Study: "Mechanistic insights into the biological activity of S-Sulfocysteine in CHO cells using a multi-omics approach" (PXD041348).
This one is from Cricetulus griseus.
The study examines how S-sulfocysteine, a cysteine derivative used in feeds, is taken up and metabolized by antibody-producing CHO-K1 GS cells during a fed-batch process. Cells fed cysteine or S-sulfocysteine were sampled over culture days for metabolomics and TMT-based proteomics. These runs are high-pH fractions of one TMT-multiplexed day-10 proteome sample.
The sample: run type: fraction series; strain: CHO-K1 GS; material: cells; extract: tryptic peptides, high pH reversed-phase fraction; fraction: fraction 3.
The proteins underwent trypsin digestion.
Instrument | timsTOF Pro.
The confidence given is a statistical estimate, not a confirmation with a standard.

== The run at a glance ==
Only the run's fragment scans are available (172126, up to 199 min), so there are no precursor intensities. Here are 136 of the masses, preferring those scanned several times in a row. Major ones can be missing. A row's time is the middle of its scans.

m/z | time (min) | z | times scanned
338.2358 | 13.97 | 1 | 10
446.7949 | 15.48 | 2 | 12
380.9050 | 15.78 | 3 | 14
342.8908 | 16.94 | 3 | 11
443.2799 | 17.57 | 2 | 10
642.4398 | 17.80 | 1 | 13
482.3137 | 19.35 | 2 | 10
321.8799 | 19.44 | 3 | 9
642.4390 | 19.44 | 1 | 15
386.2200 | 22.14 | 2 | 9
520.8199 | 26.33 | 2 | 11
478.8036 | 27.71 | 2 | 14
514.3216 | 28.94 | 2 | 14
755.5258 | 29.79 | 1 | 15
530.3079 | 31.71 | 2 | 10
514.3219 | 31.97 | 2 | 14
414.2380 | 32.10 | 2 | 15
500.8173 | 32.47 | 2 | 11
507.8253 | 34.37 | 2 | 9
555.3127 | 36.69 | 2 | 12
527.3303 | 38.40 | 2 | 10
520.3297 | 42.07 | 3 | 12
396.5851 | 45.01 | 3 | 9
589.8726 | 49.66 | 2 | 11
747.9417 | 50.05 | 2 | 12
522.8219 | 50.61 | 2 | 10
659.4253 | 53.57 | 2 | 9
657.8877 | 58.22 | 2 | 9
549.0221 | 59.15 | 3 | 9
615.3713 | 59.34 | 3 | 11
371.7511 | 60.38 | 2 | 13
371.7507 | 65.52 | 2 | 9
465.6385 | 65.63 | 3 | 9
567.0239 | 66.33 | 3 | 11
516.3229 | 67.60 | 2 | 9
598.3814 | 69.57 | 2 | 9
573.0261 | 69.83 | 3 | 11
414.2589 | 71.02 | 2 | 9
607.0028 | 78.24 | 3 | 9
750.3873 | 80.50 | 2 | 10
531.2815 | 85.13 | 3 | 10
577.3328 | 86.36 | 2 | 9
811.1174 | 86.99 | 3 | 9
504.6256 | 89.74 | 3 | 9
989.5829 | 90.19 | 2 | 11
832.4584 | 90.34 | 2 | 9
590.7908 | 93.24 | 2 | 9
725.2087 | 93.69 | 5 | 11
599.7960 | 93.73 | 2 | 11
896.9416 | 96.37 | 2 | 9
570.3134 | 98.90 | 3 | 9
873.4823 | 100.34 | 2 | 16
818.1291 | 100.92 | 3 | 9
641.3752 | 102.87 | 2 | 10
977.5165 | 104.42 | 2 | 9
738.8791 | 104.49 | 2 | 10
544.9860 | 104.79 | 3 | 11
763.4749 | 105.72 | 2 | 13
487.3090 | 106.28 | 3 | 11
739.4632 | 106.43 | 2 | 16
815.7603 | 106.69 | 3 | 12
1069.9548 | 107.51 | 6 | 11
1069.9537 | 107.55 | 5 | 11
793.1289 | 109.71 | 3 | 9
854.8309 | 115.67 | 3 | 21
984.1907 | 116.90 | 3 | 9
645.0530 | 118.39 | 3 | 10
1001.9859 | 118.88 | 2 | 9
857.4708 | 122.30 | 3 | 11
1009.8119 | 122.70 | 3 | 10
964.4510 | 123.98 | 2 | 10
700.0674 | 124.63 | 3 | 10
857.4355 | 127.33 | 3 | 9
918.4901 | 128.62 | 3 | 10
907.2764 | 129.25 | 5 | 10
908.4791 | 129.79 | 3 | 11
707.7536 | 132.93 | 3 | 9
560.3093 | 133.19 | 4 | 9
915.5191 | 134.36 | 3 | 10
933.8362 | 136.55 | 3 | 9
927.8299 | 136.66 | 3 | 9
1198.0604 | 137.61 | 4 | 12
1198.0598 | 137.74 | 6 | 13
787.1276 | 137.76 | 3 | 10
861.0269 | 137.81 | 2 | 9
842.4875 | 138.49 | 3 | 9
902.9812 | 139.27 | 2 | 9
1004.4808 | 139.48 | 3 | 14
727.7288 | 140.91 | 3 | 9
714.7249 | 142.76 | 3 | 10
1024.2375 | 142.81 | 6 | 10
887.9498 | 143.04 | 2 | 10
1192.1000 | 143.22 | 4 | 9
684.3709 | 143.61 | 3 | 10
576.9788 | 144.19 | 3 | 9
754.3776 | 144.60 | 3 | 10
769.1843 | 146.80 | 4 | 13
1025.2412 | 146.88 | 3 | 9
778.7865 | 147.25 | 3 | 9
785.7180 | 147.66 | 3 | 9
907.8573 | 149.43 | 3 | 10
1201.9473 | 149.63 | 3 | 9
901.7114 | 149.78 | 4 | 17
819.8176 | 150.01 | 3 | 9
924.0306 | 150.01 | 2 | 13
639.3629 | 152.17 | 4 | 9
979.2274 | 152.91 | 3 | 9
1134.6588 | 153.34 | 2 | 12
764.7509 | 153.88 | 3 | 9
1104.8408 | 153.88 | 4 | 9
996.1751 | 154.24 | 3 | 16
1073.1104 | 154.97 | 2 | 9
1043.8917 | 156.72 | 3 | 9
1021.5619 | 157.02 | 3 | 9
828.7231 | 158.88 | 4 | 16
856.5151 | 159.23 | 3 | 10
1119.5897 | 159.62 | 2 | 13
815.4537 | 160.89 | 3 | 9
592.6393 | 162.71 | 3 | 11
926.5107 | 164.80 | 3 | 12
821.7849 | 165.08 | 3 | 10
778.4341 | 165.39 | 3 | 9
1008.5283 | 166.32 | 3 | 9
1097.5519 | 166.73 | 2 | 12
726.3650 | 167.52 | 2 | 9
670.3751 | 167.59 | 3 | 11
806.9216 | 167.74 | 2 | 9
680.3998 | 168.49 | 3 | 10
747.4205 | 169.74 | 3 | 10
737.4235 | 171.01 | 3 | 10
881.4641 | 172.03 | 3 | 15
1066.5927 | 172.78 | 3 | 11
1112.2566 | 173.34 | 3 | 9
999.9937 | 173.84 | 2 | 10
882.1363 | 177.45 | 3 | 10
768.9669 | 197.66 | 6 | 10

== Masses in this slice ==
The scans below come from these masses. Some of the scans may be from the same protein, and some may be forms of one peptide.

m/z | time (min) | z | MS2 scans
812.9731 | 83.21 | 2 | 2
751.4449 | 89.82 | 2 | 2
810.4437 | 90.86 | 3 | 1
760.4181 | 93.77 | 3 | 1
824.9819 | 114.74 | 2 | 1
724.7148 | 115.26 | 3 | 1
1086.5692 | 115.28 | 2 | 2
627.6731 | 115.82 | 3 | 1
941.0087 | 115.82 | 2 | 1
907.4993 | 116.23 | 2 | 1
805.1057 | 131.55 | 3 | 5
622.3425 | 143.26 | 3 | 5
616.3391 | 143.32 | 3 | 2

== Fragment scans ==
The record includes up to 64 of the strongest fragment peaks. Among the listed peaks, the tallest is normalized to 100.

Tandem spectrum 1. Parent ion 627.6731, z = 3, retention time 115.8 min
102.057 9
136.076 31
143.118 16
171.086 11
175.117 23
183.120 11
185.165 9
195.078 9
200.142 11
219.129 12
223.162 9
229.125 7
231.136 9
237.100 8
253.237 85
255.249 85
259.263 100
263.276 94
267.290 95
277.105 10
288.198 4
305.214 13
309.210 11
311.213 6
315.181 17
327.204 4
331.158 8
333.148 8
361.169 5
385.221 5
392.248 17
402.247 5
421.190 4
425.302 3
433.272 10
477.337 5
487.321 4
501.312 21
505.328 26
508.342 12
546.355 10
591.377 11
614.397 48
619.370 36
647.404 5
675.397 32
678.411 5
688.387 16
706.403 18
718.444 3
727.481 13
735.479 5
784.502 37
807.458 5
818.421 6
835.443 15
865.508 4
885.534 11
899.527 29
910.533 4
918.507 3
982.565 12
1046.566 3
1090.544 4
Top candidate: (+304.21)-SLNSEM(+15.99)DGILVNLR
Confidence: near certain, 99%
Not ruled out: -
Peak assignments: y1 (175.12), y2 (288.20), cleaved tag (305.21), int LVN (327.20), y3-NH3 (385.22), b1 (392.25), y3 (402.25), a2 (477.34), b2-H2O (487.32), y4 (501.31), b2 (505.33), a3 (591.38), y5 (614.40), b3 (619.37), a4 (678.41), b4-H2O (688.39), b4 (706.40), y6 (727.48), y7 (784.50), b5-NH3 (818.42), b5 (835.44), y8 (899.53), y9-CH4SO (982.57), y9 (1046.57)

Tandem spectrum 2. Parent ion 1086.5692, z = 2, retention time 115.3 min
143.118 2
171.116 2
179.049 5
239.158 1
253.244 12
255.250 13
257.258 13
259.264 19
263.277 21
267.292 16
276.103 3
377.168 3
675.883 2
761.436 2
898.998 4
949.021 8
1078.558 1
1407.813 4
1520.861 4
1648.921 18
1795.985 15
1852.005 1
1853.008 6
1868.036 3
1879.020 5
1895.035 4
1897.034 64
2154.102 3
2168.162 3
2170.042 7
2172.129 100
Top candidate: (+304.21)-K(+304.21)YESAYGIQFTPC(+57.02)
Confidence: near certain, 99%
Not ruled out: -
Peak assignments: y1 (179.05), y2 (276.10), b6++ (675.88), b11++ (949.02), b8 (1520.86), b9 (1648.92), b10 (1795.99), b11-H2O (1879.02), b11 (1897.03), prec (2172.13)

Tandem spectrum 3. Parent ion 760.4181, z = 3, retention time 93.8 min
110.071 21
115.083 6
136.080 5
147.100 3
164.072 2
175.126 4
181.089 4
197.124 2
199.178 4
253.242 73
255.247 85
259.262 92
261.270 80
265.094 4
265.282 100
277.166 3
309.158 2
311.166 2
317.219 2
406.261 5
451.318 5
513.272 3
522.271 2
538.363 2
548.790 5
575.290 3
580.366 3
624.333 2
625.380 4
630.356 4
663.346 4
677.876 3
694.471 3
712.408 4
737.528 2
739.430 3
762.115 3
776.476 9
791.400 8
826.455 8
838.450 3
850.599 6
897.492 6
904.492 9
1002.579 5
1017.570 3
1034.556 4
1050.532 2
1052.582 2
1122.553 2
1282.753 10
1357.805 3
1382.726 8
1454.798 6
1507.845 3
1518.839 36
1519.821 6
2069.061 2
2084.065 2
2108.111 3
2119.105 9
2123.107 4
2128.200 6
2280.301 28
Top candidate: (+304.21)-TPC(+57.02)QLLLDHANSSSK(+304.21)
Confidence: very likely, 90%
Not ruled out: -
Peak assignments: Imm-H (110.07), b1 (406.26), y1 (451.32), y8++ (575.29), y3 (625.38), b3 (663.35), y4 (712.41), b4 (791.40), y5 (826.46), y6 (897.49), b5 (904.49), b6 (1017.57), y7 (1034.56), b9 (1382.73)

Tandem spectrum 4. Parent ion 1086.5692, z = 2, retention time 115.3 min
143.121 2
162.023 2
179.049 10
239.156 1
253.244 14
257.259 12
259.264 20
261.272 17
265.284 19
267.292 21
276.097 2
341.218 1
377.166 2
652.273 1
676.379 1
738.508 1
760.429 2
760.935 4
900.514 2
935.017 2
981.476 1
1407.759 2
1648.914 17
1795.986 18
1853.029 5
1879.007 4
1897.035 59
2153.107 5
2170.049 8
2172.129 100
The same precursor as scan 2 and at about the same time. The peaks in common include that scan's b9, b10, b11, y1 and y2.
Top candidate: (+304.21)-K(+304.21)YESAYGIQFTPC(+57.02)
Confidence: near certain, 99%
Not ruled out: -
Peak assignments: y1 (179.05), y2 (276.10), y5 (652.27), b8++ (760.94), b7 (1407.76), b9 (1648.91), b10 (1795.99), b11-H2O (1879.01), b11 (1897.04), prec (2172.13)

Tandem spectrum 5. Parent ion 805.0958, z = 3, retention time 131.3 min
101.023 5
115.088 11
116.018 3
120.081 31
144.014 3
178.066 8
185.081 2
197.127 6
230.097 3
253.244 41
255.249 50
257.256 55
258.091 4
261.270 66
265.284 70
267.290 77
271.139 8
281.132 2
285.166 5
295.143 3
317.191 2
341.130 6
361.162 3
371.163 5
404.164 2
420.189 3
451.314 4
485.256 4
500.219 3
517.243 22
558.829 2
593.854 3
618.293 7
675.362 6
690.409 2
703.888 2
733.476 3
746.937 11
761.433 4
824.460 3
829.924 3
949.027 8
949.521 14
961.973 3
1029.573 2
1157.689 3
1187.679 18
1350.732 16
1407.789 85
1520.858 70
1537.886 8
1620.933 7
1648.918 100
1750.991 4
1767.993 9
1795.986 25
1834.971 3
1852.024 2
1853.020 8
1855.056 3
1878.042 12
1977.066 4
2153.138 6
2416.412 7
Compared with scan 2, the neutral mass is about 241.14 Da heavier. The peaks in common include scan 2's b8, b9, b10 and b11++. Shifted by that mass: that scan's y1 to 420.19 (y3 here), y2 to 517.24 (y4 here).
Top candidate: (+304.21)-K(+304.21)YESAYGIQFTPC(+57.02)QL
Confidence: near certain, 99%
Not ruled out: -
Peak assignments: Imm-F (120.08), int PC(+57.02)-CO (230.10), int PC(+57.02) (258.09), y3 (420.19), y4-NH3 (500.22), y4 (517.24), b4++ (558.83), y5 (618.29), b11++ (949.03), b11++ iso1 (949.52), b5 (1187.68), b6 (1350.73), b7 (1407.79), b8 (1520.86), b9 (1648.92), a10 (1767.99), b10 (1795.99), b12-NH3 (1977.07)

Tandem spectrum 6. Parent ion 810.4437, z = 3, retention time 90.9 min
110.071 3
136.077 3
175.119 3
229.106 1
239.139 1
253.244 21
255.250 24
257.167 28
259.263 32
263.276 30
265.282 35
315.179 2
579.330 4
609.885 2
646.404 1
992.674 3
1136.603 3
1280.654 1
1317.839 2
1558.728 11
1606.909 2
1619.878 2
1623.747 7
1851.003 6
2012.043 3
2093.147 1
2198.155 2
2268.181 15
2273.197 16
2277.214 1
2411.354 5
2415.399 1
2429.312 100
Top candidate: (+304.21)-LAAK(+304.21)PEVSSDEDIQYR
Confidence: very likely, 90%
Not ruled out: -
Peak assignments: Imm-Y (136.08), y1 (175.12), y4 (579.33), b6++ (609.89), b4 (992.67), b7 (1317.84), b10 (1606.91), b12 (1851.00), y15 (2012.04), prec (2429.31)

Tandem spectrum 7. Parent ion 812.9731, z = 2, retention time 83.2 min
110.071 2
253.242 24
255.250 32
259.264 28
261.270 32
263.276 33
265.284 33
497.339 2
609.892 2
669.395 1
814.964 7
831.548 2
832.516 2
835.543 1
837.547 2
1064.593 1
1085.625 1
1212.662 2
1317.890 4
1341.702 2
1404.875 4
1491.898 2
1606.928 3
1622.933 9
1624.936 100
Top candidate: (+304.21)-LAAK(+304.21)PEVSSD
Confidence: likely, 65%
Not ruled out: other [long shot, 35%]
Peak assignments: b6++ (609.89), b8 (1404.88), b9 (1491.90), prec (1624.94)

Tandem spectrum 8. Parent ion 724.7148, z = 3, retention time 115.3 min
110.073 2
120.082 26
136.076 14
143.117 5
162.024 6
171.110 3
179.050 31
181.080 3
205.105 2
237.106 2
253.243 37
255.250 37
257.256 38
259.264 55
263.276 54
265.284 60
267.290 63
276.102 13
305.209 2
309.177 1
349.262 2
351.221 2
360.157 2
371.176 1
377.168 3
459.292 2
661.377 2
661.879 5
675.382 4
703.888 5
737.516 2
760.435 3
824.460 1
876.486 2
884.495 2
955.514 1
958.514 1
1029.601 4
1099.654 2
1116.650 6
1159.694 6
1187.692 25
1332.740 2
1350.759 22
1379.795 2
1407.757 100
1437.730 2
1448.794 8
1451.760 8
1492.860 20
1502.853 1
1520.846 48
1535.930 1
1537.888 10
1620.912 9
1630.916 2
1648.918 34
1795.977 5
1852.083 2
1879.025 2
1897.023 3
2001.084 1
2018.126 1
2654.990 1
Same neutral mass as scan 2, in a different charge state and at about the same time. The peaks in common include that scan's b8, b9, b10, b11, y1 and y2.
Top candidate: (+304.21)-K(+304.21)YESAYGIQFTPC(+57.02)
Confidence: near certain, 99%
Not ruled out: -
Peak assignments: Imm-F (120.08), Imm-Y (136.08), y1 (179.05), y2 (276.10), b1 (737.52), b4 (1116.65), a5 (1159.69), b5 (1187.69), b6-H2O (1332.74), b6 (1350.76), b7 (1407.76), a8 (1492.86), b8-H2O (1502.85), b8 (1520.85), b9-H2O (1630.92), b9 (1648.92), b10 (1795.98), b11-H2O (1879.03), b11 (1897.02)

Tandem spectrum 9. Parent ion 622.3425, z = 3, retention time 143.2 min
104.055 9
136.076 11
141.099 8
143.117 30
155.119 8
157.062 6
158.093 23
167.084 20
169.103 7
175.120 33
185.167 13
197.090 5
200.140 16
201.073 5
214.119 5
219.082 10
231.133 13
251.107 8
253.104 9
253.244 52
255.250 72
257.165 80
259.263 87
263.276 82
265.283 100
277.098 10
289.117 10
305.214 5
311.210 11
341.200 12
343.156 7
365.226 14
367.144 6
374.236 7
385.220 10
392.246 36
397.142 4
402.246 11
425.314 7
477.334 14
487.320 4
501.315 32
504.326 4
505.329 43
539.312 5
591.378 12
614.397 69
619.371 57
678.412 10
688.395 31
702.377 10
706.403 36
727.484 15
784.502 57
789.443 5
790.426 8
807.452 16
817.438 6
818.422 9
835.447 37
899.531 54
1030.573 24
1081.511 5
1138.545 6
Compared with scan 1, the neutral mass is about 15.99 Da lighter. The peaks in common include scan 1's b5, y1, y3, y4, y5, y6, y7 and y8. Shifted by that mass: scan 1's y9 to 1030.57.
Top candidate: (+304.21)-SLNSEMDGILVNLR
Confidence: near certain, 99%
Not ruled out: -
Peak assignments: Imm-M (104.06), y1-NH3 (158.09), y1 (175.12), int VN (214.12), cleaved tag (305.21), y3-NH3 (385.22), b1 (392.25), y3 (402.25), a2 (477.33), b2-H2O (487.32), y4 (501.32), b2 (505.33), a3 (591.38), y5 (614.40), b3 (619.37), a4 (678.41), b4-H2O (688.40), b4 (706.40), y6 (727.48), y7 (784.50), a5 (807.45), b5-H2O (817.44), b5-NH3 (818.42), b5 (835.45), y8 (899.53), y9 (1030.57), b7 (1081.51), b8 (1138.55)

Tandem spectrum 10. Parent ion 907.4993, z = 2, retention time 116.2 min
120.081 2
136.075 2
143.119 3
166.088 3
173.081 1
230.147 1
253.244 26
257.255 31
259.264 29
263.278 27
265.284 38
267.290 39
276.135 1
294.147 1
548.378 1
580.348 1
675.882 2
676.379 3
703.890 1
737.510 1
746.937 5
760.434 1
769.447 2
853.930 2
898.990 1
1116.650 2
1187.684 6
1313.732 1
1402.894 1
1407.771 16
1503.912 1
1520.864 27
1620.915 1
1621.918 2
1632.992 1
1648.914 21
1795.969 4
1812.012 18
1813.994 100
Relative to scan 8, the neutral mass is about 358.14 Da lighter. Recurring here: that scan's b1, b4, b5, b7, b8 and b9.
Top candidate: (+304.21)-K(+304.21)YESAYGIQF
Confidence: near certain, 99%
Not ruled out: -
Peak assignments: Imm-F (120.08), Imm-Y (136.08), y1 (166.09), y2-H2O (276.14), y2 (294.15), b6++ (675.88), b1 (737.51), prec-NH3++ (898.99), b4 (1116.65), b5 (1187.68), b7 (1407.77), b8 (1520.86), a9 (1620.92), a9 iso1 (1621.92), b9 (1648.91), prec (1813.99)

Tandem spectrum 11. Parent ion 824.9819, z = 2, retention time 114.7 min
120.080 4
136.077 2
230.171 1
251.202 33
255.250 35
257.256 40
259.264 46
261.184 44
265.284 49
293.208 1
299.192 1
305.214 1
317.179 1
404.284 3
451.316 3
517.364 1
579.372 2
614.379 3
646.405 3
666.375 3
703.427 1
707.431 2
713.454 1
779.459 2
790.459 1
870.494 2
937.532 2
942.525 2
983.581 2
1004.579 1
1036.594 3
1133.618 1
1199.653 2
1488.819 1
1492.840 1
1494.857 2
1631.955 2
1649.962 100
Top candidate: (+304.21)-FVDLYGAQK(+304.21)
Confidence: very likely, 90%
Not ruled out: -
Peak assignments: Imm-F (120.08), Imm-Y (136.08), cleaved tag (305.21), y1 (451.32), y2 (579.37), b3 (666.38), y4 (707.43), b4 (779.46), y5 (870.49), b5 (942.53), y6 (983.58)
Probably co-isolated: (+304.21)-VIEGSFVYK(+304.21) [z=2] - b2 (517.36), y2 (614.38), b3 (646.41), b4 (703.43), b5 (790.46), b6 (937.53), b7 (1036.59), b8 (1199.65)

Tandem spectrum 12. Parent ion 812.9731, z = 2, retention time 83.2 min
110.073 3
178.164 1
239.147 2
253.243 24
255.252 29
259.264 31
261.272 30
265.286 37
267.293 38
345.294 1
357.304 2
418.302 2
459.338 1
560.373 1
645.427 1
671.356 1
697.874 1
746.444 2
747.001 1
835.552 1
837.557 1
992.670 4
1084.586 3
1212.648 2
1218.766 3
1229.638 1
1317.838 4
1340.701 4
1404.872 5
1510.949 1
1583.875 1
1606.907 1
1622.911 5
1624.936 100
Top candidate: (+304.21)-LAAK(+304.21)PEVSSD
Confidence: very likely, 90%
Not ruled out: -
Peak assignments: b1 (418.30), b3 (560.37), b9++ (746.44), b4 (992.67), b6 (1218.77), b7 (1317.84), b8 (1404.87), prec (1624.94)

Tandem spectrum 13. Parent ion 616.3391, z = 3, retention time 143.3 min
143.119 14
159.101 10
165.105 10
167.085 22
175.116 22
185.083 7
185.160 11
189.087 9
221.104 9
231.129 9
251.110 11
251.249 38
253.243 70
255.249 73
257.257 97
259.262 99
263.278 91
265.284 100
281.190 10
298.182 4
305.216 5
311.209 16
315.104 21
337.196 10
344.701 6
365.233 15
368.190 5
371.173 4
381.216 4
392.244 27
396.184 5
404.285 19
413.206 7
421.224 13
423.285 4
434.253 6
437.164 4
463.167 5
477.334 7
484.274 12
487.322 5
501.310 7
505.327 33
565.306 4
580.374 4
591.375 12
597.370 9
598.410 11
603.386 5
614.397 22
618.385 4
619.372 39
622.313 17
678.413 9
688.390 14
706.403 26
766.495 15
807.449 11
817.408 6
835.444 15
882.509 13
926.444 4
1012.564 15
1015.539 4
Top candidate: (+304.21)-SLNSEMD(-18.01)GILVNLR
Confidence: toss-up, 40%
Not ruled out: other [toss-up, 60%]
Peak assignments: y1 (175.12), b1 (392.24), a2 (477.33), b2-H2O (487.32), y4 (501.31), b2 (505.33), a3 (591.38), y5-NH3 (597.37), y5 (614.40), b3 (619.37), b4-H2O (688.39), b4 (706.40), a5 (807.45), b5 (835.44), y9 (1012.56)

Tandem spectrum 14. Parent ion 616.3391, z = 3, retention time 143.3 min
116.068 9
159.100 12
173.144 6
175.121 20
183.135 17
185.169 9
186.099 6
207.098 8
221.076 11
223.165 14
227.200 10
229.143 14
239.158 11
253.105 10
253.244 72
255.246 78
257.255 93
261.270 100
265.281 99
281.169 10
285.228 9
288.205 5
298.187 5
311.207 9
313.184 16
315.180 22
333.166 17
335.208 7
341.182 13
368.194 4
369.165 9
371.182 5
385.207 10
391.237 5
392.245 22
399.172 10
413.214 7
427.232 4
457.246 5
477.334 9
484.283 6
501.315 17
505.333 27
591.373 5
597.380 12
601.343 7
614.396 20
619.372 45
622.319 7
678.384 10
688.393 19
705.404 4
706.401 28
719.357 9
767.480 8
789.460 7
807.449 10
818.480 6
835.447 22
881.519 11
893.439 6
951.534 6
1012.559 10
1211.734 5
Against scan 9, the neutral mass is about 18.01 Da lighter. Shared peaks include scan 9's b1, b2, b3, b4, b5, y1, y4 and y5. Shifted by that mass: scan 9's y8 to 881.52, y9 to 1012.56.
Top candidate: (+304.21)-SLNSEMD(-18.01)GILVNLR
Confidence: very likely, 90%
Not ruled out: -
Peak assignments: y1 (175.12), y2 (288.21), b1 (392.25), int MD(-18.01)GI (399.17), a2 (477.33), y4-NH3 (484.28), y4 (501.32), b2 (505.33), a3 (591.37), y5-NH3 (597.38), y5 (614.40), b3 (619.37), b4-H2O (688.39), b4 (706.40), y7-NH3 (767.48), a5 (807.45), b5 (835.45), y8 (881.52), y9 (1012.56)

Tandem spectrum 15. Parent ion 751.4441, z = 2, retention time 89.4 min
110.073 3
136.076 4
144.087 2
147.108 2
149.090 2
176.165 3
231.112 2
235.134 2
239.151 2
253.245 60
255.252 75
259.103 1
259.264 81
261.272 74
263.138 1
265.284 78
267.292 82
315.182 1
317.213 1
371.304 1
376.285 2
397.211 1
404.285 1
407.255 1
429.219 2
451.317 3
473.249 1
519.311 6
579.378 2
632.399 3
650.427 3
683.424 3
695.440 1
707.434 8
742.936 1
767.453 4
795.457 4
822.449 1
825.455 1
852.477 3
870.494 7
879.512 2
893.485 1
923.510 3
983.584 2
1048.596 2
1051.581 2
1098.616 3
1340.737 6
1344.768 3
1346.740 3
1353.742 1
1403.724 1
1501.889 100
Relative to scan 11, this peptide measures about 147.08 Da lighter. Recurring here: scan 11's y1, y2, y4, y5 and y6. Moved by the same mass: scan 11's b3 to 519.31 (b2 here), b4 to 632.40 (b3 here), b5 to 795.46 (b4 here).
Top candidate: (+304.21)-VDLYGAQK(+304.21)
Confidence: very likely, 90%
Not ruled out: -
Peak assignments: Imm-Y (136.08), a1 (376.29), b1 (404.29), y1 (451.32), b2 (519.31), y2 (579.38), b3 (632.40), y3 (650.43), y4 (707.43), prec-NH3++ (742.94), b4 (795.46), b5 (852.48), y5 (870.49), b6 (923.51), y6 (983.58), b7 (1051.58), y7 (1098.62), prec (1501.89)

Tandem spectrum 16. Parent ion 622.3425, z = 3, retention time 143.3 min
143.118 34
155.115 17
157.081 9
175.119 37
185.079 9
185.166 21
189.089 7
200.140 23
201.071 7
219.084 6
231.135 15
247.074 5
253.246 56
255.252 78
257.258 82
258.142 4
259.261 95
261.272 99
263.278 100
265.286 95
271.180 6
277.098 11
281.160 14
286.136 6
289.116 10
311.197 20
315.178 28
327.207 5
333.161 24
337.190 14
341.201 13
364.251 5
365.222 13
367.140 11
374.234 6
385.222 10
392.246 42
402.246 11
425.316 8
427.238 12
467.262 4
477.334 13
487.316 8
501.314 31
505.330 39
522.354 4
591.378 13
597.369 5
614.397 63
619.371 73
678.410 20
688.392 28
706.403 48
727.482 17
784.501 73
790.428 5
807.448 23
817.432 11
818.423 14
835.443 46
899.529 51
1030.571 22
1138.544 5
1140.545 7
Same precursor as scan 9 and at about the same time. Recurring here: that scan's y1, y3, y4, y5, y6, y7, y8 and y9.
Top candidate: (+304.21)-SLNSEMDGILVNLR
Confidence: near certain, 99%
Not ruled out: -
Peak assignments: y1 (175.12), y3-NH3 (385.22), b1 (392.25), y3 (402.25), a2 (477.33), b2-H2O (487.32), y4 (501.31), b2 (505.33), a3 (591.38), y5-NH3 (597.37), y5 (614.40), b3 (619.37), a4 (678.41), b4-H2O (688.39), b4 (706.40), y6 (727.48), y7 (784.50), a5 (807.45), b5-H2O (817.43), b5-NH3 (818.42), b5 (835.44), y8 (899.53), y9 (1030.57), b8 (1138.54)

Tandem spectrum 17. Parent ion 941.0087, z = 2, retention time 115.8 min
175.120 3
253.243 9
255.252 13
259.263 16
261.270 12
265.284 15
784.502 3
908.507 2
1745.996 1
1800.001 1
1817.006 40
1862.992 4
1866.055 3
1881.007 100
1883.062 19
Top candidate: (+304.21)-SLNSEM(+15.99)DGILVNLR
Confidence: toss-up, 60%
Not ruled out: other [toss-up, 40%]
Peak assignments: y1 (175.12), y7 (784.50), prec (1881.01)

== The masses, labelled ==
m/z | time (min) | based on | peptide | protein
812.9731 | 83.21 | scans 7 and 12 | (+304.21)-LAAK(+304.21)PEVSSD | Hadha
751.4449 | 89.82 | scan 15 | (+304.21)-VDLYGAQK(+304.21) | Hadha
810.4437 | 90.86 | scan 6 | (+304.21)-LAAK(+304.21)PEVSSDEDIQYR | Hadha
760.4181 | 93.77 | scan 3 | (+304.21)-TPC(+57.02)QLLLDHANSSSK(+304.21) | Hadha
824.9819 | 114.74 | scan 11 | (+304.21)-FVDLYGAQK(+304.21) | Hadha
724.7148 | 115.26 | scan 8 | (+304.21)-K(+304.21)YESAYGIQFTPC(+57.02) | Hadha
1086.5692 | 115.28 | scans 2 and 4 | (+304.21)-K(+304.21)YESAYGIQFTPC(+57.02) | Hadha
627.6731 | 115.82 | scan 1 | (+304.21)-SLNSEM(+15.99)DGILVNLR | Hadha
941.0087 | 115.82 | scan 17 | (+304.21)-SLNSEM(+15.99)DGILVNLR (uncertain) | Hadha, if the peptide is right
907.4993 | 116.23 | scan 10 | (+304.21)-K(+304.21)YESAYGIQF | Hadha
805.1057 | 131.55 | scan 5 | (+304.21)-K(+304.21)YESAYGIQFTPC(+57.02)QL | Hadha
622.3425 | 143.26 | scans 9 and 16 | (+304.21)-SLNSEMDGILVNLR | Hadha
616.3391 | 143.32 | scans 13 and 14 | (+304.21)-SLNSEMD(-18.01)GILVNLR | Hadha

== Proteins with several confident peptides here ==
- Scans 1, 2, 3, 4, 5, 6, 8, 9, 10, 11, 12, 14, 15 and 16: 9 peptides of Trifunctional enzyme subunit alpha, mitochondrial (Hadha, G3GXQ3). These scans cover residues 647-676, 720-728 and 735-759 of its 763 residues. Scans 7, 13 and 17 may belong here too.